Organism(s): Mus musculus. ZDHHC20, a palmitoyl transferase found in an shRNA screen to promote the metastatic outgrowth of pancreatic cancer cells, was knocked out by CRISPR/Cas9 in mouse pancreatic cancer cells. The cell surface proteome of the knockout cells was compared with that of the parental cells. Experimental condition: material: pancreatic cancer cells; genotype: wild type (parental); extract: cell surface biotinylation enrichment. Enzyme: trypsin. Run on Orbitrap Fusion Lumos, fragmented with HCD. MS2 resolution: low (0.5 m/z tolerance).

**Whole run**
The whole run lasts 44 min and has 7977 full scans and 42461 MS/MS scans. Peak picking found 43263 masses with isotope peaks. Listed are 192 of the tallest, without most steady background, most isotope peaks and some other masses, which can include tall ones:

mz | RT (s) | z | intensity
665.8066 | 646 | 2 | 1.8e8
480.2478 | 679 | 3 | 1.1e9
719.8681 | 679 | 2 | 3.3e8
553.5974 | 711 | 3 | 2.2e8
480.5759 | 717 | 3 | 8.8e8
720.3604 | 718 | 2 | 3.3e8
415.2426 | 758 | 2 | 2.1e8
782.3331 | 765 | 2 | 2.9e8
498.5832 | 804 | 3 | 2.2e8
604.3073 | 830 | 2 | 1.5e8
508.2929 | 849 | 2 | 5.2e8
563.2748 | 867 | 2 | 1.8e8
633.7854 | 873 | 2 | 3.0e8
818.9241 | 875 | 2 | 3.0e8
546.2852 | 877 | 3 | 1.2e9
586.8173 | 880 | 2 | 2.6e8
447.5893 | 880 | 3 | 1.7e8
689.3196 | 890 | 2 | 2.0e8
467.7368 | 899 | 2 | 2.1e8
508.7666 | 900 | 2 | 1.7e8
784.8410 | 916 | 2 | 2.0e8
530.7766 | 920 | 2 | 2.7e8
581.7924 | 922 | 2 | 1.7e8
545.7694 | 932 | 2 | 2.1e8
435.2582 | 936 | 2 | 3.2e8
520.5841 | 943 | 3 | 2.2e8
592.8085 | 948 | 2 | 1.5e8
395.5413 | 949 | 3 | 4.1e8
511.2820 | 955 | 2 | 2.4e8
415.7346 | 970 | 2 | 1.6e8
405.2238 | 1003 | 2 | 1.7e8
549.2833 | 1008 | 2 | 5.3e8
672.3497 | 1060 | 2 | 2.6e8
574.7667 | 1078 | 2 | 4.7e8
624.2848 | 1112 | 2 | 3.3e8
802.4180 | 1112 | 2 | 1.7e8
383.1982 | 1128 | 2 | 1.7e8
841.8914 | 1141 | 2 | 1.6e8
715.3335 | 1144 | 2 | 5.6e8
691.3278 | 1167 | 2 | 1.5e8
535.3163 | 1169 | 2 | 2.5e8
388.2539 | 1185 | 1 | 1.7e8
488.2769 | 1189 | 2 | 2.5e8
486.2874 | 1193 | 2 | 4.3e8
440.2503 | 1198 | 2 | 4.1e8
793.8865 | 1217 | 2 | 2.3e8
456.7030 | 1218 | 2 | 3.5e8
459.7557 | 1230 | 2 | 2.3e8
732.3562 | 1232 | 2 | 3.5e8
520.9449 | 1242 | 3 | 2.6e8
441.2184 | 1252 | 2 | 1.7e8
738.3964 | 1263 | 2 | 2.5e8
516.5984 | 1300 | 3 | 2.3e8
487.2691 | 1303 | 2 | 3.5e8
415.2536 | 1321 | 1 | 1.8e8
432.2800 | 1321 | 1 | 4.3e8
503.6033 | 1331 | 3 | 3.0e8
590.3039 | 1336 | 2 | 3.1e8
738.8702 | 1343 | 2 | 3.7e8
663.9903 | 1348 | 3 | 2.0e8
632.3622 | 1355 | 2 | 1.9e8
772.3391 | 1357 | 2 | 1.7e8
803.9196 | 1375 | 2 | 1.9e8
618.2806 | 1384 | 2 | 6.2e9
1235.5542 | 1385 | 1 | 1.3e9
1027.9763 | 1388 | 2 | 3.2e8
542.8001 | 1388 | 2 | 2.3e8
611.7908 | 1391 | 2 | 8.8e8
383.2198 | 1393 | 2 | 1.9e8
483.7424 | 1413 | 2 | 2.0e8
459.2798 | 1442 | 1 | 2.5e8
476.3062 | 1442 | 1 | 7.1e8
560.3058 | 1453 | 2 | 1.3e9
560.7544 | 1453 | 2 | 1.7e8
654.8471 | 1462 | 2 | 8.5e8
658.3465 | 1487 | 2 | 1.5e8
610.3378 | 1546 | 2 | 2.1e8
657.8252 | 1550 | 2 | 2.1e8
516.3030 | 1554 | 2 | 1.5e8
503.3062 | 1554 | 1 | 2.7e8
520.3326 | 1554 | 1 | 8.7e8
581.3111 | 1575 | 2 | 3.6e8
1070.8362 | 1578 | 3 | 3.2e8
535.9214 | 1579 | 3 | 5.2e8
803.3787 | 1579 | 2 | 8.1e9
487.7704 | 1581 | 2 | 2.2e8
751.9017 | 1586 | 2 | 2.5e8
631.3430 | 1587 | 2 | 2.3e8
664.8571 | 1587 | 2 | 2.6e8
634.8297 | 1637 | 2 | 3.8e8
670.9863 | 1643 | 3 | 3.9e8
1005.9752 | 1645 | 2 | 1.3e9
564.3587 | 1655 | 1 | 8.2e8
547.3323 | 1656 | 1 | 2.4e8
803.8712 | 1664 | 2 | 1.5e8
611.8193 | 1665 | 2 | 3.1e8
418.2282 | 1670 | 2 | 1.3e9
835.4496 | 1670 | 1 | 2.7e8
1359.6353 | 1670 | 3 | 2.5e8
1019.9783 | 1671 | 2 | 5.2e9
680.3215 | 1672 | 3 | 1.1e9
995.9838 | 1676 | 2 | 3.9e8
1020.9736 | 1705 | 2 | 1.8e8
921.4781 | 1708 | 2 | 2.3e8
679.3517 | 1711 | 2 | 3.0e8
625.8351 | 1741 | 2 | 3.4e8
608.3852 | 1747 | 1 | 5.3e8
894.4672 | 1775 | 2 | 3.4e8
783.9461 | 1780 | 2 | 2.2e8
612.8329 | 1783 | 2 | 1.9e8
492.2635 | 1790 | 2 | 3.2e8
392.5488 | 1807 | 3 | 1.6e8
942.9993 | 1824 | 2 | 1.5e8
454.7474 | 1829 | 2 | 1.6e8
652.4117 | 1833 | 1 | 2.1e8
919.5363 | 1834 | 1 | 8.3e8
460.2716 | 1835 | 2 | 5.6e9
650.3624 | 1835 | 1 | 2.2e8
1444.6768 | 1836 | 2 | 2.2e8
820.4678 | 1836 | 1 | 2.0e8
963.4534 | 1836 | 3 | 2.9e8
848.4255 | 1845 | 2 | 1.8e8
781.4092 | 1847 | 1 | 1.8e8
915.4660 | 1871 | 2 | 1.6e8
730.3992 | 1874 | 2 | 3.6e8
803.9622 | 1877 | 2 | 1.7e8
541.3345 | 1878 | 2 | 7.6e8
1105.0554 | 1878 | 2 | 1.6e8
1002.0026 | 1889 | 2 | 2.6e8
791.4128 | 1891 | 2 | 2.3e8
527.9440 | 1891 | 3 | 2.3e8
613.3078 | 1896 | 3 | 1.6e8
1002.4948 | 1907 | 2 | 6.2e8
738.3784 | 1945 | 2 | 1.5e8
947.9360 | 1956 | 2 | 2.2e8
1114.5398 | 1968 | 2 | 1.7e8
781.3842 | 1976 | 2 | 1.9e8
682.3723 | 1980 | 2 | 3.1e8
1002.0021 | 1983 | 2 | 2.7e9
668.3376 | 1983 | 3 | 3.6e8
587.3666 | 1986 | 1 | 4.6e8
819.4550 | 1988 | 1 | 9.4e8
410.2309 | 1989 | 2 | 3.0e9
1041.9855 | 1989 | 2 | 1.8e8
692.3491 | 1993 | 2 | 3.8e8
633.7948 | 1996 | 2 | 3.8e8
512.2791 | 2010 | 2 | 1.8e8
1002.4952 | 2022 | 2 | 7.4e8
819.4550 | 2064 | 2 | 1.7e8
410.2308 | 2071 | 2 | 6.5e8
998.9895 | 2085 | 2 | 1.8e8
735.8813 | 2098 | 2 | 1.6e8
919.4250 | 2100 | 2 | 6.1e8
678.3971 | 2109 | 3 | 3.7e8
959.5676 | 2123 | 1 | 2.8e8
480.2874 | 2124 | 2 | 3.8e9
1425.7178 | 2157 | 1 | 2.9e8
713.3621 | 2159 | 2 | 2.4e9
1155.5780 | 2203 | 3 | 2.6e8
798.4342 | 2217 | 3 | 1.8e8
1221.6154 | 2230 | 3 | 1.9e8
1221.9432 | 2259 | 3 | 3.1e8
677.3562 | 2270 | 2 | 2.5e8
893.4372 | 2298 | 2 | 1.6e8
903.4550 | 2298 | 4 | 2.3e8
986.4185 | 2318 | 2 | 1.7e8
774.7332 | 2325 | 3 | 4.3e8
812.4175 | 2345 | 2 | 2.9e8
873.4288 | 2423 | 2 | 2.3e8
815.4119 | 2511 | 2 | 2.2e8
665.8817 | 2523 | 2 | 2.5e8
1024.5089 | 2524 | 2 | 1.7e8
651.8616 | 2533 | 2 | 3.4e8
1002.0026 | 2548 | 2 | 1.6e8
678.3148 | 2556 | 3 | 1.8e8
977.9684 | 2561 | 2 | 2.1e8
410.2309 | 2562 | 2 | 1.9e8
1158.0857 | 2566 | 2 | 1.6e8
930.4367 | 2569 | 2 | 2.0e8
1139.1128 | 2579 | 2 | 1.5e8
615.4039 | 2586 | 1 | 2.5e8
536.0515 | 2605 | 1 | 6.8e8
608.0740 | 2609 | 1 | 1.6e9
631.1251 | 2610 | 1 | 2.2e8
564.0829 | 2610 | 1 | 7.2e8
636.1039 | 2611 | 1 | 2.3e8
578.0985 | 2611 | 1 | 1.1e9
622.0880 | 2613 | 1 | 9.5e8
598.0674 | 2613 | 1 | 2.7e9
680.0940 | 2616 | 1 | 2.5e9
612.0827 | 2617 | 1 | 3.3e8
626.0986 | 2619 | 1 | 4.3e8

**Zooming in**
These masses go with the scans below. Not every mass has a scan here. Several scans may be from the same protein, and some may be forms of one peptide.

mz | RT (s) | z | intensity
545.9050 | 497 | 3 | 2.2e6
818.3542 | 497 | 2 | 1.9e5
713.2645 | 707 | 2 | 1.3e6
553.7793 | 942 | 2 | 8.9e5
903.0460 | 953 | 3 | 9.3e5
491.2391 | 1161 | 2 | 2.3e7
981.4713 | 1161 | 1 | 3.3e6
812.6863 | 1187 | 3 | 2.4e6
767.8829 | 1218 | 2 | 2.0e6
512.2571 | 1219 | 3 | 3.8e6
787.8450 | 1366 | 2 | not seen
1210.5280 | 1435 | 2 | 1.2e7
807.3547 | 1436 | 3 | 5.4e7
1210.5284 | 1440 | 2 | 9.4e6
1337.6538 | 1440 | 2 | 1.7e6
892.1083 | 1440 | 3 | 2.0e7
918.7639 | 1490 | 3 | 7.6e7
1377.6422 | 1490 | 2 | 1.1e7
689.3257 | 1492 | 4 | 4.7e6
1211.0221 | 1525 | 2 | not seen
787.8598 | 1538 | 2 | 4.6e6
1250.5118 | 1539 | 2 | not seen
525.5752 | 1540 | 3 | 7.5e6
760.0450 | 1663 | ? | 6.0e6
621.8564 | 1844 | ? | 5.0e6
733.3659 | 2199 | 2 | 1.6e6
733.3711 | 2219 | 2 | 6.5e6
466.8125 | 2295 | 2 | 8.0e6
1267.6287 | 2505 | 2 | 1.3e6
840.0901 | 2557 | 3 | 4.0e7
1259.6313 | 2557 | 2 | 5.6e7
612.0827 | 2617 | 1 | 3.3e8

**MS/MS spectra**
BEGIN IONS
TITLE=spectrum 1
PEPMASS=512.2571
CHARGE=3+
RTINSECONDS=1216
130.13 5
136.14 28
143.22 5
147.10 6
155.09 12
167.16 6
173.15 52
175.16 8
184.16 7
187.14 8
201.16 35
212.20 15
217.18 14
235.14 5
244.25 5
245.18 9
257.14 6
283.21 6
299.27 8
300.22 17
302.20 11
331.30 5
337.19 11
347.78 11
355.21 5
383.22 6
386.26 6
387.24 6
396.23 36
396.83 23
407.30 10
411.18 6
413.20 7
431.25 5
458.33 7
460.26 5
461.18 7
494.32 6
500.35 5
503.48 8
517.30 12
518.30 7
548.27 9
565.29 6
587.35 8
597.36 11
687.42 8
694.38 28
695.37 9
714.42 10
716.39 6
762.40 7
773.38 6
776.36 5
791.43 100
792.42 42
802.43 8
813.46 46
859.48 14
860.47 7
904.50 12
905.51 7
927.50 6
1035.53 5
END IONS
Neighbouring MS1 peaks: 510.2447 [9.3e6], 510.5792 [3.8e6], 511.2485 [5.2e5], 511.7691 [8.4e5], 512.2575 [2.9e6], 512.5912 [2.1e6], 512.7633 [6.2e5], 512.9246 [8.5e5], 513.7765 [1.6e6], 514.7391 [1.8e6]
Call: AEEGLMLPPHESPK
Estimated probability: 99%
Not ruled out: n/a
From: Isoform Alpha of Nectin-2 (Nectin2, P32507-2) (or a close relative)
Assigned peaks: y_1-NH3 at 130.13 | y_1 at 147.10 | a_2 at 173.15 | b_2 at 201.16 | y_2 at 244.25 | y_5^2 at 299.27 | a_3 at 302.20 | y_3 at 331.30 | y_6^2 at 347.78 | y_7^2 at 396.23 | y_4 at 460.26 | b_5 at 500.35 | y_5 at 597.36 | y_6 at 694.38 | y_6 13C at 695.37 | y_7-H2O at 773.38 | y_7 at 791.43 | y_7 13C at 792.42 | y_8 at 904.50 | y_8 13C at 905.51 | y_9 at 1035.53

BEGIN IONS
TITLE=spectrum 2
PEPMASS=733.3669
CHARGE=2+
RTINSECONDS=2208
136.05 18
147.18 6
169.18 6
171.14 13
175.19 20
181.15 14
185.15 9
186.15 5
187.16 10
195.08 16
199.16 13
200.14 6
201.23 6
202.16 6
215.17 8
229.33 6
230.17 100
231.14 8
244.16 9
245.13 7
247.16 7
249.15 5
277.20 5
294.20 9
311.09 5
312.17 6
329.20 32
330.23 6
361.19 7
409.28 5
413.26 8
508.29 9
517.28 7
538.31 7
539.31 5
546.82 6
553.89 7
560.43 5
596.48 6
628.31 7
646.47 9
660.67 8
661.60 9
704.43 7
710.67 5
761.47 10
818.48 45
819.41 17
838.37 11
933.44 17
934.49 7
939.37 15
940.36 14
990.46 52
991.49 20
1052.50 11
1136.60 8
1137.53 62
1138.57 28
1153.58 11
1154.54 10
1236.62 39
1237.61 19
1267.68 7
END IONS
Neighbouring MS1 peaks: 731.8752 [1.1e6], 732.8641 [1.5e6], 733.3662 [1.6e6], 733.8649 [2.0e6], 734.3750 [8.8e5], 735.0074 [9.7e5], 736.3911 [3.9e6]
Call: TQVFGN(deam)GGPVFWR
Estimated probability: 98%
Not ruled out: n/a
From: Isoform Alpha of Nectin-2 (Nectin2, P32507-2) (or a close relative)
Assigned peaks: y_1 at 175.19 | a_2 at 202.16 | b_2 at 230.17 | b_3-H2O at 311.09 | b_3-NH3 at 312.17 | b_3 at 329.20 | y_2 at 361.19 | y_3 at 508.29 | y_5 at 704.43 | y_6 at 761.47 | y_7 at 818.48 | y_7 13C at 819.41 | y_8 at 933.44 | y_8 13C at 934.49 | y_9 at 990.46 | y_9 13C at 991.49 | y_10 at 1137.53 | y_10 13C at 1138.57 | y_11 at 1236.62 | y_11 13C at 1237.61

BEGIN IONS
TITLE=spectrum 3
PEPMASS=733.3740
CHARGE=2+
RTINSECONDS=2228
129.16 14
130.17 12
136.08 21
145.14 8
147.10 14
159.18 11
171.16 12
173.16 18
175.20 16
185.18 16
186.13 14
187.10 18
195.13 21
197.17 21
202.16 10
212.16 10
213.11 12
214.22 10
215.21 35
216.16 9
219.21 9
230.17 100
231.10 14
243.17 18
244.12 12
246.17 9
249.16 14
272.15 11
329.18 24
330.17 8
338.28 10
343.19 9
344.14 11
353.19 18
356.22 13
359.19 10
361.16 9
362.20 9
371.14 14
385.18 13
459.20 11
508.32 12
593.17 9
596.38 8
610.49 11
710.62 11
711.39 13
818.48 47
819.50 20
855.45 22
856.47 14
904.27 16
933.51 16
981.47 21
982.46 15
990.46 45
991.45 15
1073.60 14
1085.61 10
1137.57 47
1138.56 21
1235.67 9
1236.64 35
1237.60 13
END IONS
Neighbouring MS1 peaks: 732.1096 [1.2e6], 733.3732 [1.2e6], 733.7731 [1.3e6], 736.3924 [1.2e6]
Same precursor as scan 2 and at about the same time. Shared peaks include that scan's y_1, y_2, y_3, y_7, y_8, y_9, y_10 and y_11.
Call: TQVFGN(deam)GGPVFWR
Estimated probability: 90%
Not ruled out: n/a
From: Isoform Alpha of Nectin-2 (Nectin2, P32507-2) (or a close relative)
Assigned peaks: imm. W at 159.18 | y_1 at 175.20 | a_2 at 202.16 | b_2-H2O at 212.16 | b_2-NH3 at 213.11 | b_2 at 230.17 | b_3 at 329.18 | y_2-H2O at 343.19 | y_2 at 361.16 | b_4-NH3 at 459.20 | y_3 at 508.32 | y_7 at 818.48 | y_7 13C at 819.50 | y_8 at 933.51 | y_9 at 990.46 | y_9 13C at 991.45 | y_10 at 1137.57 | y_10 13C at 1138.56 | y_11 at 1236.64 | y_11 13C at 1237.60

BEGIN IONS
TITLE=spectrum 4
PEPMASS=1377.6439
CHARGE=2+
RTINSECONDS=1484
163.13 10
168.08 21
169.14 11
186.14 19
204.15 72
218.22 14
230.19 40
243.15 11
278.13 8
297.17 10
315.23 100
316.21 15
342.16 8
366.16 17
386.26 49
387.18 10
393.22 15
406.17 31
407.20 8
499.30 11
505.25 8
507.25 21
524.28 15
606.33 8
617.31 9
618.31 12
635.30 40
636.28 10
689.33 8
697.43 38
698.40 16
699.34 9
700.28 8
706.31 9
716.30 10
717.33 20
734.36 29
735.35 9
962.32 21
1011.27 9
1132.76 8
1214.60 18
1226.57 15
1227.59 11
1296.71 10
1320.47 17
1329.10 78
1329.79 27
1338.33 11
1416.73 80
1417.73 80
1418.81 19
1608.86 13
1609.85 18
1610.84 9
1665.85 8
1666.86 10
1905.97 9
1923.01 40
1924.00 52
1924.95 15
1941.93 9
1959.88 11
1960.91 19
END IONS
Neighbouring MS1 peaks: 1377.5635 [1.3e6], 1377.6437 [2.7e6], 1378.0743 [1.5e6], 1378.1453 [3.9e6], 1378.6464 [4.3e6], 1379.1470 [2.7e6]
Call: TQYNQVPSEDFERAPQS(ph)PTLAPAK
Estimated probability: 90%
Not ruled out: n/a
From: Coxsackievirus and adenovirus receptor homolog (Cxadr, P97792)
Assigned peaks: y_2 at 218.22 | b_2 at 230.19 | y_3-H2O at 297.17 | y_3 at 315.23 | y_4 at 386.26 | y_4 13C at 387.18 | b_3 at 393.22 | y_5 at 499.30 | b_4 at 507.25 | b_5-H2O at 617.31 | b_5-NH3 at 618.31 | b_5 at 635.30 | b_5 13C at 636.28 | y_7 at 697.43 | y_7 13C at 698.40 | a_6 at 706.31 | b_6-H2O at 716.30 | b_6-NH3 at 717.33 | b_6 at 734.36 | b_6 13C at 735.35 | y_18^2 at 1011.27 | y_21-H3PO4^2 at 1132.76 | parent-H3PO4^2 at 1329.10 | y_15-H3PO4 at 1609.85 | y_15-H3PO4 13C at 1610.84 | b_14 at 1665.85 | b_14 13C at 1666.86 | y_17-H2O at 1905.97 | y_18-H3PO4 at 1923.01 | y_17 at 1924.00 | y_17 13C at 1924.95 | b_17-H3PO4 at 1959.88

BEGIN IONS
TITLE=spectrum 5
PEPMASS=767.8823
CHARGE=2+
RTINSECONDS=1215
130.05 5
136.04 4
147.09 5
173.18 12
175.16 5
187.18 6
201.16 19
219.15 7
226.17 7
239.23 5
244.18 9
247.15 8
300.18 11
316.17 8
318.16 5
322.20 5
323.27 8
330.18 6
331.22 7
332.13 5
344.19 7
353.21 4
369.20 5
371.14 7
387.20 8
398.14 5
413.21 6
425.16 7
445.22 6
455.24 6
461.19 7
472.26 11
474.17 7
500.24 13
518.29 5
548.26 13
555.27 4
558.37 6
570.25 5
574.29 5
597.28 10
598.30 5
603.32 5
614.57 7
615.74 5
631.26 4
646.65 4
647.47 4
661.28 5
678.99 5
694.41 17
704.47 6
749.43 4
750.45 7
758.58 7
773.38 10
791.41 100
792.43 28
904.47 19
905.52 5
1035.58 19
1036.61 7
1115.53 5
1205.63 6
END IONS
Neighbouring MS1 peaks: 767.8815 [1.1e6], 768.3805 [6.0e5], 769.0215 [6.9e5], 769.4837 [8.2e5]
The same neutral mass as scan 1, at another charge and at about the same time. The peaks in common include scan 1's y_1, y_2, y_3, y_5, y_6, y_7, y_8 and y_9.
Call: AEEGLMLPPHESPK
Estimated probability: 99%
Not ruled out: n/a
From: Isoform Alpha of Nectin-2 (Nectin2, P32507-2) (or a close relative)
Assigned peaks: y_1-NH3 at 130.05 | y_1 at 147.09 | a_2 at 173.18 | b_2 at 201.16 | y_2-H2O at 226.17 | y_2 at 244.18 | b_3 at 330.18 | y_3 at 331.22 | b_4-H2O at 369.20 | b_4 at 387.20 | a_5 at 472.26 | b_5 at 500.24 | y_9^2 at 518.29 | y_5 at 597.28 | y_5 13C at 598.30 | b_6 at 631.26 | y_6 at 694.41 | y_7-H2O at 773.38 | y_7 at 791.41 | y_7 13C at 792.43 | y_8 at 904.47 | y_8 13C at 905.52 | y_9 at 1035.58 | y_9 13C at 1036.61 | y_11 at 1205.63

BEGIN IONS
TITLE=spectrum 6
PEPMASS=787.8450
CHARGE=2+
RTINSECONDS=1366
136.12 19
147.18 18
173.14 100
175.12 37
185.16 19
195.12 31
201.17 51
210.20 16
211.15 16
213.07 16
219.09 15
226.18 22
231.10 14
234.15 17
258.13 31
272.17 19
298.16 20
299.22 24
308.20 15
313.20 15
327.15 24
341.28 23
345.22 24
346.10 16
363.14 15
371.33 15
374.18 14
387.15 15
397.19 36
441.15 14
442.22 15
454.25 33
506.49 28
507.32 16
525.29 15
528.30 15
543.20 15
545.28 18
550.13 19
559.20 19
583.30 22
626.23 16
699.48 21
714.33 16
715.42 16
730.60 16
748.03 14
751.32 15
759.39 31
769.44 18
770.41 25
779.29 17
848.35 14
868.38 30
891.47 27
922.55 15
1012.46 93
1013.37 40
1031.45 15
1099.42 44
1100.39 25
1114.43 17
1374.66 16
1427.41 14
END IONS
Call: SLGSMSPSNMEGYSK
Estimated probability: 99%
Not ruled out: n/a
From: Coxsackievirus and adenovirus receptor homolog (Cxadr, P97792)
Assigned peaks: imm. Y at 136.12 | y_1 at 147.18 | a_2 at 173.14 | b_2 at 201.17 | y_2 at 234.15 | b_3 at 258.13 | b_4-H2O at 327.15 | b_4 at 345.22 | y_3 at 397.19 | y_4 at 454.25 | b_6-H2O at 545.28 | y_5 at 583.30 | y_6 at 714.33 | y_9 at 1012.46 | y_9 13C at 1013.37 | y_10 at 1099.42 | y_10 13C at 1100.39 | y_13 at 1374.66

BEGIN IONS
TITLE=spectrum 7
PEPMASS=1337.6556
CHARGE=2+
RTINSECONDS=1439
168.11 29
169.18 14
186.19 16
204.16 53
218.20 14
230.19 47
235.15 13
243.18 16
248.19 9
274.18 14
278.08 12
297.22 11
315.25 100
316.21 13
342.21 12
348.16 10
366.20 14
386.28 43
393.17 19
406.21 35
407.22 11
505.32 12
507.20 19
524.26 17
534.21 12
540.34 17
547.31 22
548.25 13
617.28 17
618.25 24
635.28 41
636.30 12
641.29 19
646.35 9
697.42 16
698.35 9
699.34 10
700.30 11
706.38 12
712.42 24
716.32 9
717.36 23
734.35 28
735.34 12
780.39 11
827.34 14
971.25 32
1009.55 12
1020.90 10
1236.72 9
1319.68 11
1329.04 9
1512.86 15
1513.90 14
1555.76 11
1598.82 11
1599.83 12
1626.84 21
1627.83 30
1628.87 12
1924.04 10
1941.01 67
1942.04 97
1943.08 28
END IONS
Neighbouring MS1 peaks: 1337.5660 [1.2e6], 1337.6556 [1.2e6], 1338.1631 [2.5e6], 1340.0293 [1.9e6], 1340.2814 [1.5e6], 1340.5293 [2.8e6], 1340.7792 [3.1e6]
Relative to scan 4, this peptide measures about 79.98 Da lighter. The peaks in common include scan 4's b_3, b_4, b_5, b_6, y_2, y_3, y_4 and y_7. Shifted by that mass, divided by the ion's charge: scan 4's y_18^2 to 971.25.
Call: TQYNQVPSEDFERAPQSPTLAPAK
Estimated probability: 99%
Not ruled out: n/a
From: Coxsackievirus and adenovirus receptor homolog (Cxadr, P97792)
Assigned peaks: y_2 at 218.20 | b_2 at 230.19 | y_3-H2O at 297.22 | y_3 at 315.25 | y_4 at 386.28 | b_3 at 393.17 | b_4 at 507.20 | b_5-H2O at 617.28 | b_5-NH3 at 618.25 | b_5 at 635.28 | b_5 13C at 636.30 | y_7 at 697.42 | y_7 13C at 698.35 | a_6 at 706.38 | b_6-H2O at 716.32 | b_6-NH3 at 717.36 | b_6 at 734.35 | b_6 13C at 735.34 | y_18^2 at 971.25 | y_10 at 1009.55 | y_12 at 1236.72 | y_14 at 1512.86 | y_14 13C at 1513.90 | y_15 at 1627.83 | y_15 13C at 1628.87 | y_18-NH3 at 1924.04 | y_18 at 1941.01 | y_18 13C at 1942.04

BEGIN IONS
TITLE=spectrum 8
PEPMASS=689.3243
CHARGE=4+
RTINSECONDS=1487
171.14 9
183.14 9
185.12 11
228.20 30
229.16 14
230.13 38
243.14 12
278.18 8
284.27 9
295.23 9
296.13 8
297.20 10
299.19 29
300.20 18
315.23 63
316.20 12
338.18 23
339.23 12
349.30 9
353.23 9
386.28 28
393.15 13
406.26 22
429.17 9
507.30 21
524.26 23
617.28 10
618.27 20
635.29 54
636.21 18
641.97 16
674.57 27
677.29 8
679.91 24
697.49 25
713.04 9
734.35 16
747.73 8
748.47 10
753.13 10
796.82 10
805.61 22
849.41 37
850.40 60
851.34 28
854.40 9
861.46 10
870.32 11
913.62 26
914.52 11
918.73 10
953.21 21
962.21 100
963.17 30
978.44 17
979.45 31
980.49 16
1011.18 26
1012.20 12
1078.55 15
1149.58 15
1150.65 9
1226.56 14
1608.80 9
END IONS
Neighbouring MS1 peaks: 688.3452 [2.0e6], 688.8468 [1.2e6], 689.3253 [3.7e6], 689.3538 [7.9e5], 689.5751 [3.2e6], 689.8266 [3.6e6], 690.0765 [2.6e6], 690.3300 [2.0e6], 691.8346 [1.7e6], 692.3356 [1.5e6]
Same neutral mass as scan 4, at another charge and at about the same time. Recurring here: scan 4's b_3, b_4, b_5, b_6, y_3, y_4, y_7 and y_18^2.
Call: TQYNQVPSEDFERAPQS(ph)PTLAPAK
Estimated probability: 90%
Not ruled out: n/a
From: Coxsackievirus and adenovirus receptor homolog (Cxadr, P97792)
Assigned peaks: b_2 at 230.13 | y_3-H2O at 297.20 | y_3 at 315.23 | y_7^2 at 349.30 | y_4 at 386.28 | b_3 at 393.15 | b_4 at 507.30 | b_5-H2O at 617.28 | b_5-NH3 at 618.27 | b_5 at 635.29 | b_5 13C at 636.21 | y_13-H3PO4^2 or y_18^3 at 674.57 | y_7 at 697.49 | b_6 at 734.35 | y_14^2 at 796.82 | y_15-H3PO4^2 at 805.61 | y_15^2 at 854.40 | y_17-H3PO4^2 at 913.62 | y_18-H3PO4^2 or y_17^2 at 962.21 | y_18^2 at 1011.18

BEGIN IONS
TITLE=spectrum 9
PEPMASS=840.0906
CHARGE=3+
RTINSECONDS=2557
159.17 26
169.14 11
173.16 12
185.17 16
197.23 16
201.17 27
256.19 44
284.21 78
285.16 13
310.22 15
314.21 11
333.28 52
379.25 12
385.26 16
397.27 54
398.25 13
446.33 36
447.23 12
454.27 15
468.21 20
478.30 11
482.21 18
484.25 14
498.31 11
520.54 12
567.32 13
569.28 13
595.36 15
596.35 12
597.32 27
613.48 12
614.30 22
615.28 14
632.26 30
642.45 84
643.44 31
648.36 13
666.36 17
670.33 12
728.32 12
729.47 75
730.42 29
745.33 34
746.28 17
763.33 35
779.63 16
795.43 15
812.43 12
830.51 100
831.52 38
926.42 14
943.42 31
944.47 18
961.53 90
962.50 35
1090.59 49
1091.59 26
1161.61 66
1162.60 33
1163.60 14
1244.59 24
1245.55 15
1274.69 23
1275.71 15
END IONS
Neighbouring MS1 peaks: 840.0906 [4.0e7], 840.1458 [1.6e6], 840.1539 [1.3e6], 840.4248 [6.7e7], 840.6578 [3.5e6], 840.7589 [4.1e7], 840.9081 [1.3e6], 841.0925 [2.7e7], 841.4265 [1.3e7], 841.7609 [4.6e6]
Call: LSDSQTMPTPWLAEMTSPVISVK
Estimated probability: 99%
Not ruled out: n/a
From: Coxsackievirus and adenovirus receptor homolog (Cxadr, P97792)
Assigned peaks: imm. W at 159.17 | a_2 at 173.16 | b_2 at 201.17 | y_3 at 333.28 | b_4-H2O at 385.26 | y_4 at 446.33 | y_4 13C at 447.23 | b_6 at 632.26 | y_6 at 642.45 | y_6 13C at 643.44 | b_12-H2O^2 at 670.33 | y_7 at 729.47 | y_7 13C at 730.42 | b_7-H2O at 745.33 | b_7 at 763.33 | y_14^2 or b_14^2 at 779.63 | y_8 at 830.51 | y_8 13C at 831.52 | b_9-H2O at 943.42 | y_9 at 961.53 | y_9 13C at 962.50 | y_10 at 1090.59 | y_10 13C at 1091.59 | y_11 at 1161.61 | y_11 13C at 1162.60 | b_11 at 1244.59 | b_11 13C at 1245.55 | y_12 at 1274.69 | y_12 13C at 1275.71

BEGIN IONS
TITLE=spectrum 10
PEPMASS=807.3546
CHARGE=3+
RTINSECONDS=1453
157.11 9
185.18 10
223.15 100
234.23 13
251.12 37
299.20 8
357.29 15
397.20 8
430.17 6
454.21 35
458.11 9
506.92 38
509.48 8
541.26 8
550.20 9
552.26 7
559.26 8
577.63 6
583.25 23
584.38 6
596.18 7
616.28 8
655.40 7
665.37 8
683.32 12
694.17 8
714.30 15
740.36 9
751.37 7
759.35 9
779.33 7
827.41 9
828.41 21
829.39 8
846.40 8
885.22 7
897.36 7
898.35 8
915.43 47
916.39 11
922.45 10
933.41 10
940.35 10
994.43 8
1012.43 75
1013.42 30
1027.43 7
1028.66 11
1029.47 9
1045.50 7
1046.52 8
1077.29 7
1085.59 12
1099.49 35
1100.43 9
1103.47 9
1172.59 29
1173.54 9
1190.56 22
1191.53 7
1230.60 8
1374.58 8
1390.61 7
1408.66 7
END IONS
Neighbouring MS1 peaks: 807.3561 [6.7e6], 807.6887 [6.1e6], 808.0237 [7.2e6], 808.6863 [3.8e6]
Compared with scan 6, the neutral mass is about 845.37 Da heavier. Shared peaks include scan 6's y_2, y_3, y_4, y_5, y_6, y_9, y_10 and y_13. Moved by the same mass: that scan's b_2 to 1046.52 (b_10 here), b_3 to 1103.47 (b_11 here), b_4 to 1190.56 (b_12 here).
Call: SYIGSNHSSLGSMSPSNMEGYSK
Estimated probability: 99%
Not ruled out: n/a
From: Coxsackievirus and adenovirus receptor homolog (Cxadr, P97792)
Assigned peaks: a_2 at 223.15 | y_2 at 234.23 | b_2 at 251.12 | y_3 at 397.20 | y_4 at 454.21 | y_9^2 at 506.92 | y_10^2 at 550.20 | b_11^2 at 552.26 | y_5 at 583.25 | y_5 13C at 584.38 | y_6 at 714.30 | b_7 at 759.35 | y_7 at 828.41 | b_8 at 846.40 | y_8-H2O at 897.36 | y_8-NH3 at 898.35 | y_8 at 915.43 | b_9 at 933.41 | y_9-H2O at 994.43 | y_9 at 1012.43 | y_9 13C at 1013.42 | b_10 at 1046.52 | y_10 at 1099.49 | y_10 13C at 1100.43 | b_11 at 1103.47 | b_12-H2O at 1172.59 | b_12-H2O 13C at 1173.54 | b_12 at 1190.56 | b_12 13C at 1191.53 | y_11 at 1230.60 | y_13 at 1374.58 | b_14-H2O at 1390.61 | b_14 at 1408.66

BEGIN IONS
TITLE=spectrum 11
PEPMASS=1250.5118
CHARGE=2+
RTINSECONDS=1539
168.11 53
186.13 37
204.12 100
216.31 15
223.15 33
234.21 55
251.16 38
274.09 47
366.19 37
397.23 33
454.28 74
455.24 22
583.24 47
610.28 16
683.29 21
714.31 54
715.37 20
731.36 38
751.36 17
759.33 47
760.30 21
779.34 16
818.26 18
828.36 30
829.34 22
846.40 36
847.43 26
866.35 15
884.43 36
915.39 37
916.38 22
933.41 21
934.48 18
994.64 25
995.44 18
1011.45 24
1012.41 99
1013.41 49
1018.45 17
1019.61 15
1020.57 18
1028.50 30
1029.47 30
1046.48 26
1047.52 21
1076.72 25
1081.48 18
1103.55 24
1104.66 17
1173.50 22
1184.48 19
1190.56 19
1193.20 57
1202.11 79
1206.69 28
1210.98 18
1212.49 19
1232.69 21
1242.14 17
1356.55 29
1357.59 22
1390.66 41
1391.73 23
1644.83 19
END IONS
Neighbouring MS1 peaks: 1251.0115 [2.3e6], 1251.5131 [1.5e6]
Compared with scan 10, this peptide measures about 79.97 Da heavier. The peaks in common include that scan's y_2, y_3, y_4, y_5, y_6, y_7, y_8 and y_9.
Call: SYIGSNHSSLGSMS(ph)PSNMEGYSK
Estimated probability: 90%
Not ruled out: n/a
From: Coxsackievirus and adenovirus receptor homolog (Cxadr, P97792)
Assigned peaks: a_2 at 223.15 | y_2 at 234.21 | b_2 at 251.16 | y_3 at 397.23 | y_4 at 454.28 | y_4 13C at 455.24 | y_5 at 583.24 | y_6 at 714.31 | y_6 13C at 715.37 | a_7 at 731.36 | b_7 at 759.33 | b_7 13C at 760.30 | y_7 at 828.36 | b_8 at 846.40 | y_8 at 915.39 | b_9 at 933.41 | y_9 at 1012.41 | y_9 13C at 1013.41 | a_10 at 1018.45 | b_10-H2O at 1028.50 | b_10 at 1046.48 | b_10 13C at 1047.52 | y_21-H3PO4^2 at 1076.72 | y_10-H3PO4 at 1081.48 | b_11 at 1103.55 | b_11 13C at 1104.66 | b_12-NH3 at 1173.50 | b_12 at 1190.56 | y_11-H3PO4 at 1212.49 | y_13-H3PO4 at 1356.55 | y_13-H3PO4 13C at 1357.59 | b_14-H3PO4 at 1390.66 | b_14-H3PO4 13C at 1391.73

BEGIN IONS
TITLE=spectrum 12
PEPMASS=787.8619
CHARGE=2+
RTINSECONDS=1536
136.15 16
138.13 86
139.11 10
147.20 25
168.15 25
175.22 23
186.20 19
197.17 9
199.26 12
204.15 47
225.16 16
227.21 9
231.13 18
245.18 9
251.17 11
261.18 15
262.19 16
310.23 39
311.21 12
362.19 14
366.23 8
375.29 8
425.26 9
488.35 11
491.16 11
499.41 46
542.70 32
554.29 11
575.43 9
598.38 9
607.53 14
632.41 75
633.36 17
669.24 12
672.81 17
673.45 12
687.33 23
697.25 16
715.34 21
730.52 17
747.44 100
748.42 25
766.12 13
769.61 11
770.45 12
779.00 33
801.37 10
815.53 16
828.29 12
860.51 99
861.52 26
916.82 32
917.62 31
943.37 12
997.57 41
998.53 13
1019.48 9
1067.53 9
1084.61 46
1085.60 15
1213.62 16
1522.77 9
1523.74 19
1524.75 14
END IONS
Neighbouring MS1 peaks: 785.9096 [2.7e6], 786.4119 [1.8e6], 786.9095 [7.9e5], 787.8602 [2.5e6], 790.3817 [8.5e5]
Call: DDMESHLDGSLISR
Estimated probability: 99%
Not ruled out: n/a
From: Isoform Alpha of Nectin-2 (Nectin2, P32507-2) (or a close relative)
Assigned peaks: y_1 at 175.22 | b_2 at 231.13 | y_2-NH3 at 245.18 | y_2 at 262.19 | b_3 at 362.19 | y_3 at 375.29 | y_4 at 488.35 | b_4 at 491.16 | y_9^2 at 499.41 | y_10^2 at 542.70 | y_5 at 575.43 | y_11^2 at 607.53 | y_6 at 632.41 | y_6 13C at 633.36 | y_12^2 at 672.81 | a_6 at 687.33 | b_6-H2O at 697.25 | b_6 at 715.34 | y_13^2 at 730.52 | y_7 at 747.44 | y_7 13C at 748.42 | parent-H2O^2 at 779.00 | b_7 at 828.29 | y_8 at 860.51 | y_8 13C at 861.52 | b_8 at 943.37 | y_9 at 997.57 | y_9 13C at 998.53 | y_10 at 1084.61 | y_10 13C at 1085.60 | y_11 at 1213.62

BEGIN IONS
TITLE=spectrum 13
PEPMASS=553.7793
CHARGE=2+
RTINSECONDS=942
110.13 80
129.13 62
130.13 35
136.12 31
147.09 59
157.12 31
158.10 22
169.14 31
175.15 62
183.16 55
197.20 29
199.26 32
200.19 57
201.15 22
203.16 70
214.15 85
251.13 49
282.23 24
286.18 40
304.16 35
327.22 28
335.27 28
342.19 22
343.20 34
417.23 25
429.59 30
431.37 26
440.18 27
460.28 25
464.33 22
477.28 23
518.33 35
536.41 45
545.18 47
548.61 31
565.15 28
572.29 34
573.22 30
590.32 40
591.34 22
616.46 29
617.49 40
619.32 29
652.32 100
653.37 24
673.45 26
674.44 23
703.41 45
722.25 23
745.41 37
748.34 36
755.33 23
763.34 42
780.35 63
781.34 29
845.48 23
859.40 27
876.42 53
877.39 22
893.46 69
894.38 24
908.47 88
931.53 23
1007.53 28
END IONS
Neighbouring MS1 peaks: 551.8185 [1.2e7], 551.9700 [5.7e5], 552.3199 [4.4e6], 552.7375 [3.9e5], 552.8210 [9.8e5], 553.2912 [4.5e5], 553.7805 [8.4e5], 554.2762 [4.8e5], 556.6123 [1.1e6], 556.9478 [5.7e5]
Call: VNLQSTEGMK
Estimated probability: 99%
Not ruled out: n/a
From: Paired immunoglobulin-like type 2 receptor beta (Pilrb, Q2YFS2)
Assigned peaks: y_1-H2O at 129.13 | y_1 at 147.09 | b_2-NH3 at 197.20 | b_2 at 214.15 | b_3 at 327.22 | y_3 at 335.27 | y_4 at 464.33 | y_5 at 565.15 | y_6 at 652.32 | y_6 13C at 653.37 | b_7-NH3 at 755.33 | y_7 at 780.35 | y_7 13C at 781.34 | y_8 at 893.46 | y_8 13C at 894.38 | y_9 at 1007.53

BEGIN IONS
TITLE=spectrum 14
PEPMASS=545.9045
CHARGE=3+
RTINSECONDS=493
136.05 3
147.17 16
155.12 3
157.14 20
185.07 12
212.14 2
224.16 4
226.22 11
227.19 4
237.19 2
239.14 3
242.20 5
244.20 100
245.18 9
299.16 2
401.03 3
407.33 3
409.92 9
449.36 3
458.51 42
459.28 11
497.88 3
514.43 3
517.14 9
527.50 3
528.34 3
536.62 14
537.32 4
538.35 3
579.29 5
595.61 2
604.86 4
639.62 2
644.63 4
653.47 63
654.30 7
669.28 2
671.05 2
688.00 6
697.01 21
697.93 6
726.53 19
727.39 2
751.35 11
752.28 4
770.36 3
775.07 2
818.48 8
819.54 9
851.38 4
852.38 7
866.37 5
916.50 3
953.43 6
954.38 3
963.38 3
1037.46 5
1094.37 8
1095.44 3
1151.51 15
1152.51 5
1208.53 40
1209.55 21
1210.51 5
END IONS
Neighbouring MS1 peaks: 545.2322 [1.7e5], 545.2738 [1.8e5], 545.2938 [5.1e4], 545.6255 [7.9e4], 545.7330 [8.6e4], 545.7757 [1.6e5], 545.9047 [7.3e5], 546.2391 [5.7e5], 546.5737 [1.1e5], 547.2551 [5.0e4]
Call: SPGGGGNDGDRGSYDPK
Estimated probability: 99%
Not ruled out: n/a
From: Isoform Alpha of Nectin-2 (Nectin2, P32507-2) (or a close relative)
Assigned peaks: imm. Y at 136.05 | y_1 at 147.17 | a_2 at 157.14 | b_2 at 185.07 | b_3-H2O at 224.16 | y_2-H2O at 226.22 | b_3 at 242.20 | y_2 at 244.20 | b_4 at 299.16 | y_9^2 at 497.88 | b_12^2 at 514.43 | y_16^3 at 517.14 | y_13^2 at 669.28 | b_15^2 at 697.01 | y_15^2 at 726.53 | y_16^2 at 775.07

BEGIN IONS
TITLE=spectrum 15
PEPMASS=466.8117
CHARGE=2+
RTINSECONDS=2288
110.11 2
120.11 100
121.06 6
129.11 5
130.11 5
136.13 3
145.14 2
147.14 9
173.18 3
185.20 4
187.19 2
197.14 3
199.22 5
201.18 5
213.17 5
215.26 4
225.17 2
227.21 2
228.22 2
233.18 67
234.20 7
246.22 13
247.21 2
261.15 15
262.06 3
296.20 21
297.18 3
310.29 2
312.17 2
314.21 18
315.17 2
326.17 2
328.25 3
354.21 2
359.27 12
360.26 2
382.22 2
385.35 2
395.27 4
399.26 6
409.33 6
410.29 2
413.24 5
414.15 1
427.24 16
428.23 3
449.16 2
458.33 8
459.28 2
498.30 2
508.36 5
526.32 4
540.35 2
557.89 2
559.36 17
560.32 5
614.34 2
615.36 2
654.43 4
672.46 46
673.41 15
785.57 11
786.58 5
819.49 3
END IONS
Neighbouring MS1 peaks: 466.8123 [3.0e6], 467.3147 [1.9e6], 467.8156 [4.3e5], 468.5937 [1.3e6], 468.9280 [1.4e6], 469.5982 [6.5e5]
Call: FLLTVLVK
Estimated probability: 99%
Not ruled out: n/a
From: Coxsackievirus and adenovirus receptor homolog (Cxadr, P97792)
Assigned peaks: y_1-H2O at 129.11 | y_1 at 147.14 | y_2-H2O at 228.22 | a_2 at 233.18 | y_2 at 246.22 | b_2 at 261.15 | y_3 at 359.27 | y_3 13C at 360.26 | y_5 at 559.36 | y_5 13C at 560.32 | y_6-H2O at 654.43 | y_6 at 672.46 | y_6 13C at 673.41 | y_7 at 785.57

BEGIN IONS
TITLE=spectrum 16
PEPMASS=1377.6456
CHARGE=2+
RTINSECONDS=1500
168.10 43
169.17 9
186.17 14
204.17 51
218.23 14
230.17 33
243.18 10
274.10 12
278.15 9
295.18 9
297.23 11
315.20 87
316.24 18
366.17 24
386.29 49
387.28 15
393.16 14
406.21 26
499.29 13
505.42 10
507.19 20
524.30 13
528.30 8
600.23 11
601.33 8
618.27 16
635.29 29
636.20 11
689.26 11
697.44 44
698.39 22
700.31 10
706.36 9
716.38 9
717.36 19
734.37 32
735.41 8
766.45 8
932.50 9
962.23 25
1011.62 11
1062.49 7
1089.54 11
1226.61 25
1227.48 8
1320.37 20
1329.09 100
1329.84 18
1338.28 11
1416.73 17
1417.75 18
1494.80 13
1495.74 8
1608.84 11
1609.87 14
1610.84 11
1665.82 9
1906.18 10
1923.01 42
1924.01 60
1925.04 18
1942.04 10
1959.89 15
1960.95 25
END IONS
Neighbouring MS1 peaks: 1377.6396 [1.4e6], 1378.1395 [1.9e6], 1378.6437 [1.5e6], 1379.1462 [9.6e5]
Same precursor as scan 4 and at about the same time. Shared peaks include that scan's b_6, b_14, y_2, y_3, y_4, y_5, y_7 and y_17.
Call: TQYNQVPSEDFERAPQS(ph)PTLAPAK
Estimated probability: 98%
Not ruled out: n/a
From: Coxsackievirus and adenovirus receptor homolog (Cxadr, P97792)
Assigned peaks: y_2 at 218.23 | b_2 at 230.17 | y_3-H2O at 297.23 | y_3 at 315.20 | y_4 at 386.29 | y_4 13C at 387.28 | b_3 at 393.16 | y_5 at 499.29 | b_4 at 507.19 | b_5-NH3 at 618.27 | b_5 at 635.29 | b_5 13C at 636.20 | y_7 at 697.44 | y_7 13C at 698.39 | a_6 at 706.36 | b_6-H2O at 716.38 | b_6-NH3 at 717.36 | b_6 at 734.37 | b_6 13C at 735.41 | y_8-H3PO4 at 766.45 | y_18-H3PO4^2 or y_17^2 at 962.23 | y_11-H3PO4 at 1062.49 | y_10 at 1089.54 | parent-H3PO4^2 at 1329.09 | y_14-H3PO4 at 1494.80 | y_14-H3PO4 13C at 1495.74 | y_15-H3PO4 at 1609.87 | y_15-H3PO4 13C at 1610.84 | b_14 at 1665.82 | y_18-H3PO4 at 1923.01 | y_17 at 1924.01 | y_17 13C at 1925.04 | b_17-H3PO4 at 1959.89

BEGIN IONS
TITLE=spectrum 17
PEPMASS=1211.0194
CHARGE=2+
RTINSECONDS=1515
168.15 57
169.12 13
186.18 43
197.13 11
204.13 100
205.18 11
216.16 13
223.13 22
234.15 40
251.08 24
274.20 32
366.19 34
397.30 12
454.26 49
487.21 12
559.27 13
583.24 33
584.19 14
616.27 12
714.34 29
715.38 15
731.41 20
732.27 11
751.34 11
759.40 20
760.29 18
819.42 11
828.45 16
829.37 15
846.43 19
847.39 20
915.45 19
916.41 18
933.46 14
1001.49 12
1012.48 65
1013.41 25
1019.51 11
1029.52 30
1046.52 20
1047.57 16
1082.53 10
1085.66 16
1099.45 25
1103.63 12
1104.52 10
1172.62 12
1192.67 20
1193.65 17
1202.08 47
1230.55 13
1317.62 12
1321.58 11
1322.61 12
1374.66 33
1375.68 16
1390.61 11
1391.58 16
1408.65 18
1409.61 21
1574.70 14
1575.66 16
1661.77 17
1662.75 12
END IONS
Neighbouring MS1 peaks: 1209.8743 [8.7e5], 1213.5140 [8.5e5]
Against scan 10, this peptide measures about 0.98 Da heavier. The peaks in common include scan 10's y_5, y_6, y_7, y_8, y_9, y_10, y_11 and y_13.
Call: SYIGSN(deam)HSSLGSMSPSNMEGYSK
Estimated probability: 80%
Not ruled out: SYIGSNHSSLGSMSPSNMEGYSK selected as M+1 (prob. 5%)
From: Coxsackievirus and adenovirus receptor homolog (Cxadr, P97792)
Assigned peaks under the best match: y_2-H2O at 216.16 | a_2 at 223.13 | y_2 at 234.15 | b_2 at 251.08 | y_3 at 397.30 | y_4 at 454.26 | y_5 at 583.24 | y_5 13C at 584.19 | y_6 at 714.34 | y_6 13C at 715.38 | a_8 at 819.42 | y_7 at 828.45 | b_8 at 847.39 | y_8 at 915.45 | y_9 at 1012.48 | y_9 13C at 1013.41 | a_10 at 1019.51 | b_10-H2O at 1029.52 | y_10-NH3 at 1082.53 | y_10 at 1099.45 | b_11 at 1104.52 | parent-H2O^2 at 1202.08 | y_11 at 1230.55 | y_12 at 1317.62 | b_13 at 1322.61 | y_13 at 1374.66 | y_13 13C at 1375.68 | b_14-H2O at 1391.58 | b_14 at 1409.61 | y_15 at 1574.70 | b_16-H2O at 1575.66 | y_16 at 1661.77 | y_16 13C at 1662.75

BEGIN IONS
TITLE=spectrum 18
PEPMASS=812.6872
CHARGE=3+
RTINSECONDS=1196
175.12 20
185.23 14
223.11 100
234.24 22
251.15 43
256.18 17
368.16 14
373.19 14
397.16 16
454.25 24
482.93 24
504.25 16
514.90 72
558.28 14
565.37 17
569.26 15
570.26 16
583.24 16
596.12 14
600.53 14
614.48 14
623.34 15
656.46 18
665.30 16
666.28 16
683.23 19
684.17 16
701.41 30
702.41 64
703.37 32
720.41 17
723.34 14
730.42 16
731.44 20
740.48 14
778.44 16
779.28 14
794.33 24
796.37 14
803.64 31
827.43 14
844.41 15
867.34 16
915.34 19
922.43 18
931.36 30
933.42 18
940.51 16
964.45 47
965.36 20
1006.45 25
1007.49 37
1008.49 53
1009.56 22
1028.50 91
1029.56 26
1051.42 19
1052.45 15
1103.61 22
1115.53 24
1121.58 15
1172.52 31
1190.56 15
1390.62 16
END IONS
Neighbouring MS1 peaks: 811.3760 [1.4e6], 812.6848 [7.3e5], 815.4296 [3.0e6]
Compared with scan 10, this peptide measures about 16.00 Da heavier. The peaks in common include scan 10's b_2, b_9, b_11, b_12, y_2, y_3, y_4 and y_5. Moved by the same mass, divided by the ion's charge: that scan's y_6 to 730.42, y_7 to 844.41, y_8 to 931.36, y_9 to 1028.50, y_9^2 to 514.90.
Call: SYIGSNHSSLGSMSPSNM(ox)EGYSK
Estimated probability: 99%
Not ruled out: n/a
From: Coxsackievirus and adenovirus receptor homolog (Cxadr, P97792)
Assigned peaks: a_2 at 223.11 | y_2 at 234.24 | b_2 at 251.15 | y_3 at 397.16 | y_4 at 454.25 | y_9^2 at 514.90 | y_10^2 at 558.28 | y_5 at 583.24 | b_12^2 at 596.12 | y_6 at 730.42 | a_7 at 731.44 | y_7-NH3 at 827.43 | y_7 at 844.41 | y_8 at 931.36 | b_9 at 933.42 | y_18^2 at 964.45 | y_19^2 at 1008.49 | y_9 at 1028.50 | b_11 at 1103.61 | y_10 at 1115.53 | b_12 at 1190.56 | y_13 at 1390.62

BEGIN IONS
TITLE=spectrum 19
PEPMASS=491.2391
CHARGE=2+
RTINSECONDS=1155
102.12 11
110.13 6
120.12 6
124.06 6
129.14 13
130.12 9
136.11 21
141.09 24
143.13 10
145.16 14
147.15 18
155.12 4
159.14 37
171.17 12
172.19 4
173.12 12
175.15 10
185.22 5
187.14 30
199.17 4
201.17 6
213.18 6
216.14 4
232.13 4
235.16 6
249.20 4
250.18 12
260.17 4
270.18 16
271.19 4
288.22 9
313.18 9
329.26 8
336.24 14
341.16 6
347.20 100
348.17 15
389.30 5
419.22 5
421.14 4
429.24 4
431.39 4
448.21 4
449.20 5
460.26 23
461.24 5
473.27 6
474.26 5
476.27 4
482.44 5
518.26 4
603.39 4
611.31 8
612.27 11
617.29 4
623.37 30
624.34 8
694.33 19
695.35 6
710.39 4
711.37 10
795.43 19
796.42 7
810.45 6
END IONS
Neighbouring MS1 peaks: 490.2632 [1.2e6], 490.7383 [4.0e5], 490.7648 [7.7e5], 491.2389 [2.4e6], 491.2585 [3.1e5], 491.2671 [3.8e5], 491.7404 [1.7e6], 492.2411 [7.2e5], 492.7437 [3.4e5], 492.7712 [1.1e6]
Call: GETAYLPCK
Estimated probability: 99%
Not ruled out: n/a
From: Coxsackievirus and adenovirus receptor homolog (Cxadr, P97792)
Assigned peaks: y_1-H2O at 129.14 | imm. Y at 136.11 | y_1 at 147.15 | a_2 at 159.14 | b_2 at 187.14 | y_2-H2O at 232.13 | y_2 at 250.18 | a_3 at 260.17 | b_3-H2O at 270.18 | b_3 at 288.22 | y_3-H2O at 329.26 | b_4-H2O at 341.16 | y_3 at 347.20 | y_4 at 460.26 | y_4 13C at 461.24 | b_6-H2O at 617.29 | y_5 at 623.37 | y_5 13C at 624.34 | y_6 at 694.33 | y_6 13C at 695.35 | y_7 at 795.43 | y_7 13C at 796.42

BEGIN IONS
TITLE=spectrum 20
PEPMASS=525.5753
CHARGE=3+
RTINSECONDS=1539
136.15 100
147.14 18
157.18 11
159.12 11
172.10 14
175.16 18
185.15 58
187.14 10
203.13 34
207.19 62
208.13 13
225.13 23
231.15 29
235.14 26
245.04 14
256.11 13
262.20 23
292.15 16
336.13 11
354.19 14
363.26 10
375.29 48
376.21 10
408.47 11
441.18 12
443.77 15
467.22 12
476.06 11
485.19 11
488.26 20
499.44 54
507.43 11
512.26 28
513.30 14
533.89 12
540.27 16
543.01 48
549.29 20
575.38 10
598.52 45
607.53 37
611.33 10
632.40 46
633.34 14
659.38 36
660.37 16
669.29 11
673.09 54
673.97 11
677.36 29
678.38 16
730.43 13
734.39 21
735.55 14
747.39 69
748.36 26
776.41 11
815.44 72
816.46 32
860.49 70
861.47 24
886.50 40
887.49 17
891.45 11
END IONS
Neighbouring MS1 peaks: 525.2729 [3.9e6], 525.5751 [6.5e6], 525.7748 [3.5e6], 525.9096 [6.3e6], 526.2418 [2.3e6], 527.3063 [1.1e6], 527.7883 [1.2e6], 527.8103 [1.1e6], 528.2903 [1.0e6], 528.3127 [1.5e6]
The same neutral mass as scan 12, in a different charge state and at about the same time. Shared peaks include that scan's y_5, y_6, y_7, y_8, y_9^2, y_10^2, y_11^2 and y_12^2.
Call: DDMESHLDGSLISR
Estimated probability: 99%
Not ruled out: n/a
From: Isoform Alpha of Nectin-2 (Nectin2, P32507-2) (or a close relative)
Assigned peaks: y_1-H2O at 157.18 | y_1 at 175.16 | a_2 at 203.13 | b_2 at 231.15 | y_2 at 262.20 | y_3 at 375.29 | y_3 13C at 376.21 | y_4 at 488.26 | y_9^2 at 499.44 | y_10^2 at 543.01 | y_5 at 575.38 | y_11^2 at 607.53 | y_6 at 632.40 | y_6 13C at 633.34 | y_12^2 at 673.09 | y_13^2 or y_7-NH3 at 730.43 | y_7 at 747.39 | y_7 13C at 748.36 | y_8 at 860.49 | y_8 13C at 861.47

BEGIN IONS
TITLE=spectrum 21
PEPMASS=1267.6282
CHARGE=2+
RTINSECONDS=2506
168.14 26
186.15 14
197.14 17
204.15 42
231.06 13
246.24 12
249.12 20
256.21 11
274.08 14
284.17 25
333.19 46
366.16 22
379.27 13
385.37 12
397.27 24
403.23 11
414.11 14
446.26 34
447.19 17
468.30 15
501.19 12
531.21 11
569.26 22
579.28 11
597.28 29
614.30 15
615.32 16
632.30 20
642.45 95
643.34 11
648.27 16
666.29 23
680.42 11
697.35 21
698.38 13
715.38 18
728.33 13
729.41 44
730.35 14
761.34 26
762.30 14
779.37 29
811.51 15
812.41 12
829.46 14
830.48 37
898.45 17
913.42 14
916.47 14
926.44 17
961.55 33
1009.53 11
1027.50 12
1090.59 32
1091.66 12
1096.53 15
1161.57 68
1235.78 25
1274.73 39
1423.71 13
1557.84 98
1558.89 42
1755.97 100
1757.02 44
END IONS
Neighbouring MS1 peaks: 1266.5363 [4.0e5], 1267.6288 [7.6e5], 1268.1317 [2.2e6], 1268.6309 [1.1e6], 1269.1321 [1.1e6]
Relative to scan 9, the neutral mass is about 15.99 Da heavier. Shared peaks include that scan's y_4, y_6, y_7, y_8, y_9, y_10, y_11 and y_12. Shifted by that mass: that scan's b_7 to 779.37.
Call: LSDSQTM(ox)PTPWLAEMTSPVISVK
Estimated probability: 99%
Not ruled out: n/a
From: Coxsackievirus and adenovirus receptor homolog (Cxadr, P97792)
Assigned peaks: y_2 at 246.24 | y_3 at 333.19 | b_4 at 403.23 | y_4 at 446.26 | b_5 at 531.21 | b_6-H2O at 614.30 | b_6-NH3 at 615.32 | b_6 at 632.30 | y_6 at 642.45 | y_6 13C at 643.34 | y_7 at 729.41 | y_7 13C at 730.35 | b_7-H2O at 761.34 | b_7 at 779.37 | y_8 at 830.48 | y_9 at 961.55 | y_10 at 1090.59 | y_10 13C at 1091.66 | y_11 at 1161.57 | y_12 at 1274.73 | y_14 at 1557.84 | y_14 13C at 1558.89 | y_16 at 1755.97 | y_16 13C at 1757.02

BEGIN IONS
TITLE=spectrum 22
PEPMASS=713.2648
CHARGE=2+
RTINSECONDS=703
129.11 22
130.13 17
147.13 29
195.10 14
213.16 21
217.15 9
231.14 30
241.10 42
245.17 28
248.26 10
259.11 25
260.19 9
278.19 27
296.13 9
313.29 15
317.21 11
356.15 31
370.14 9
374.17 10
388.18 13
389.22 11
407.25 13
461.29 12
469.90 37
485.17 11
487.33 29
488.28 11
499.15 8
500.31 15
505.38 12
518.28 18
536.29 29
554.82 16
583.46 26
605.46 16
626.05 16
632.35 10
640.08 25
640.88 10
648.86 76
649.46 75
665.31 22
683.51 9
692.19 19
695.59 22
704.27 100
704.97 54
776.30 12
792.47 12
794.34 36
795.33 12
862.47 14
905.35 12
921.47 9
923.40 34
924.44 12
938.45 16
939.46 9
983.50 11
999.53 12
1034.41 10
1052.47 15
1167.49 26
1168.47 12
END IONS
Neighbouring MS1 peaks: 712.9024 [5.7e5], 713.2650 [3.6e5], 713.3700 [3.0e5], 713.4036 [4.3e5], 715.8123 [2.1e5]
Call: EEDEEEEEEMK
Estimated probability: 99%
Not ruled out: n/a
From: Isoform Alpha of Nectin-2 (Nectin2, P32507-2) (or a close relative)
Assigned peaks: y_1-H2O at 129.11 | y_1 at 147.13 | a_2 at 231.14 | b_2-H2O at 241.10 | b_2 at 259.11 | y_2 at 278.19 | b_3-H2O at 356.15 | b_3 at 374.17 | y_3 at 407.25 | b_4-H2O at 485.17 | y_4-H2O at 518.28 | y_4 at 536.29 | b_5 at 632.35 | y_10^2 at 648.86 | y_5 at 665.31 | parent-H2O^2 at 704.27 | y_6-H2O at 776.30 | y_6 at 794.34 | y_6 13C at 795.33 | y_7-H2O at 905.35 | y_7 at 923.40 | y_7 13C at 924.44 | y_8-H2O at 1034.41 | y_8 at 1052.47 | y_9 at 1167.49 | y_9 13C at 1168.47

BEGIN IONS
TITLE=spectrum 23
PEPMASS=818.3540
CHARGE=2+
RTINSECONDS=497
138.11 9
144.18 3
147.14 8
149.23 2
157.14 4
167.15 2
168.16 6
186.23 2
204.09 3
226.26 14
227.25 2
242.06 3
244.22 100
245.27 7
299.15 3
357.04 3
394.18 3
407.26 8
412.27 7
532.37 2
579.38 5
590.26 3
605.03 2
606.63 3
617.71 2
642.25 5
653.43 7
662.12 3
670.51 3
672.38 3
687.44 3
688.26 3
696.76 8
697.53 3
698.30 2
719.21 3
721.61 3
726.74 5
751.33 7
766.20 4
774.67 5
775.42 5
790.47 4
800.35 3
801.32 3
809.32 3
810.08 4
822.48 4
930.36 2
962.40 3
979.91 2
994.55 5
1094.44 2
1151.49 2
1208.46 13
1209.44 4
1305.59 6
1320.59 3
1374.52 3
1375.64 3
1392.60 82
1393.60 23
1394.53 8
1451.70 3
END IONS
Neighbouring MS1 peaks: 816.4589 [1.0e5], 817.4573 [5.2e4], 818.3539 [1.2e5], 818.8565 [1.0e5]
Same neutral mass as scan 14, at another charge and at about the same time. Shared peaks include that scan's b_3, b_4, b_15^2, y_1 and y_2.
Call: SPGGGGNDGDRGSYDPK
Estimated probability: 99%
Not ruled out: n/a
From: Isoform Alpha of Nectin-2 (Nectin2, P32507-2) (or a close relative)
Assigned peaks: y_1 at 147.14 | a_2 at 157.14 | b_2-H2O at 167.15 | y_2-H2O at 226.26 | b_3 at 242.06 | y_2 at 244.22 | b_4 at 299.15 | b_8 at 642.25 | b_15^2 at 696.76 | y_7 at 822.48 | y_9 at 994.55 | y_13-NH3 at 1320.59 | b_15-H2O at 1374.52 | b_15-NH3 at 1375.64 | b_15 at 1392.60 | b_15 13C at 1393.60 | y_15 at 1451.70

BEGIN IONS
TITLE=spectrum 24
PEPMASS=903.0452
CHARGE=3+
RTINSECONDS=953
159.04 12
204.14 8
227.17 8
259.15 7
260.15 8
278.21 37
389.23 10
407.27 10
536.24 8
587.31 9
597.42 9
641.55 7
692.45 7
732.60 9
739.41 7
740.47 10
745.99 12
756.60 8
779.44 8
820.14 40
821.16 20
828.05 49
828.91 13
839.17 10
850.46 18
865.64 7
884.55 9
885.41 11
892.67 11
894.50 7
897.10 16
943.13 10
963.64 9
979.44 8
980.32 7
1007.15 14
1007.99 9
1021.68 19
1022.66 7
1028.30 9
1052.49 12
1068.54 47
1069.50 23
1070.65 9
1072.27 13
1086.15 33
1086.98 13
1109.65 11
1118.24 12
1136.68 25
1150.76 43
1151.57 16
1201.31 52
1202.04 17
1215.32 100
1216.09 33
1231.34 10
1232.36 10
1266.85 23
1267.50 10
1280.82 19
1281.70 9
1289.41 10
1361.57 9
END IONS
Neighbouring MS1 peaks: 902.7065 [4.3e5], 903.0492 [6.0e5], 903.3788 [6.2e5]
Call: SASPEPMRPDGREEDEEEEEEMK selected as M+1
Estimated probability: 99%
Not ruled out: n/a
From: Isoform Alpha of Nectin-2 (Nectin2, P32507-2) (or a close relative)
Assigned peaks: b_2 at 159.04 | y_3^2 at 204.14 | y_2-H2O at 260.15 | y_2 at 278.21 | y_3-H2O at 389.23 | y_3 at 407.27 | y_4 at 536.24 | b_12^2 at 641.55 | y_18^3 at 745.99 | y_13^2 at 820.14 | b_15^2 at 828.05 | y_21^3 at 850.46 | b_16^2 at 892.67 | parent-H2O^3 at 897.10 | b_18^2 at 1021.68 | y_8 at 1052.49 | b_10 at 1068.54 | b_19^2 at 1086.15 | y_18^2 at 1118.24 | b_20^2 at 1150.76 | b_21^2 at 1215.32 | y_20^2 at 1231.34 | b_22^2 at 1280.82

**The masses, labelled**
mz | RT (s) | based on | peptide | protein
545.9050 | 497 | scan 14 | SPGGGGNDGDRGSYDPK | Nectin2 (or a close relative)
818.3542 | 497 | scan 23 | SPGGGGNDGDRGSYDPK | Nectin2 (or a close relative)
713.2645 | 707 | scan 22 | EEDEEEEEEMK | Nectin2 (or a close relative)
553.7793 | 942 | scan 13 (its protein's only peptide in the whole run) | VNLQSTEGMK | Pilrb (rests on one peptide)
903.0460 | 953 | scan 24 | SASPEPMRPDGREEDEEEEEEMK selected as M+1 | Nectin2 (or a close relative)
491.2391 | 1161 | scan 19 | GETAYLPCK | Cxadr
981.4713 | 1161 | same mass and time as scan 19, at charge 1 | GETAYLPCK | Cxadr
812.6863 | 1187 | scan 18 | SYIGSNHSSLGSMSPSNM(ox)EGYSK | Cxadr
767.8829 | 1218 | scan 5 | AEEGLMLPPHESPK | Nectin2 (or a close relative)
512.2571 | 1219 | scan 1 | AEEGLMLPPHESPK | Nectin2 (or a close relative)
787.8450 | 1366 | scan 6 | SLGSMSPSNMEGYSK | Cxadr
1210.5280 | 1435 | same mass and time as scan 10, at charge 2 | SYIGSNHSSLGSMSPSNMEGYSK | Cxadr
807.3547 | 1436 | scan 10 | SYIGSNHSSLGSMSPSNMEGYSK | Cxadr
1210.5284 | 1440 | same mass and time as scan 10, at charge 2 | SYIGSNHSSLGSMSPSNMEGYSK | Cxadr
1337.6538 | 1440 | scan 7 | TQYNQVPSEDFERAPQSPTLAPAK | Cxadr
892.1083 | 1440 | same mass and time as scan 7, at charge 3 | TQYNQVPSEDFERAPQSPTLAPAK | Cxadr
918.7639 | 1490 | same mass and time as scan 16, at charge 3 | TQYNQVPSEDFERAPQS(ph)PTLAPAK | Cxadr
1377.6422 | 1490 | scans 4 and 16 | TQYNQVPSEDFERAPQS(ph)PTLAPAK | Cxadr
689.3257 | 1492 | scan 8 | TQYNQVPSEDFERAPQS(ph)PTLAPAK | Cxadr
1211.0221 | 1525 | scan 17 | SYIGSN(deam)HSSLGSMSPSNMEGYSK (uncertain) | Cxadr
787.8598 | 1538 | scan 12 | DDMESHLDGSLISR | Nectin2 (or a close relative)
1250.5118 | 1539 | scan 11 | SYIGSNHSSLGSMS(ph)PSNMEGYSK | Cxadr
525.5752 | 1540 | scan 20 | DDMESHLDGSLISR | Nectin2 (or a close relative)
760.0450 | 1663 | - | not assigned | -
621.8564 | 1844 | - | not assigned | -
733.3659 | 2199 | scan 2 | TQVFGN(deam)GGPVFWR | Nectin2 (or a close relative)
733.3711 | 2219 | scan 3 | TQVFGN(deam)GGPVFWR | Nectin2 (or a close relative)
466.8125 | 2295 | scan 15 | FLLTVLVK | Cxadr
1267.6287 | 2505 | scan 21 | LSDSQTM(ox)PTPWLAEMTSPVISVK | Cxadr
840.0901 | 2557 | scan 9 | LSDSQTMPTPWLAEMTSPVISVK | Cxadr
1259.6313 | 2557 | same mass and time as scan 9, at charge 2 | LSDSQTMPTPWLAEMTSPVISVK | Cxadr
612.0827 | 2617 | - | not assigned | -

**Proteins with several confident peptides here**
- Scans 1, 2, 3, 5, 12, 14, 20, 22, 23 and 24: 6 peptides of Isoform Alpha of Nectin-2 (Nectin2, P32507-2). These scans cover residues 382-462 of its 467 residues. Each could also come from a close relative.
- Scans 4, 6, 7, 8, 9, 10, 11, 15, 16, 17, 18, 19 and 21: 6 peptides of Coxsackievirus and adenovirus receptor homolog (Cxadr, P97792). These scans cover residues 34-42, 133-140, 178-200 and 293-339 of its 365 residues.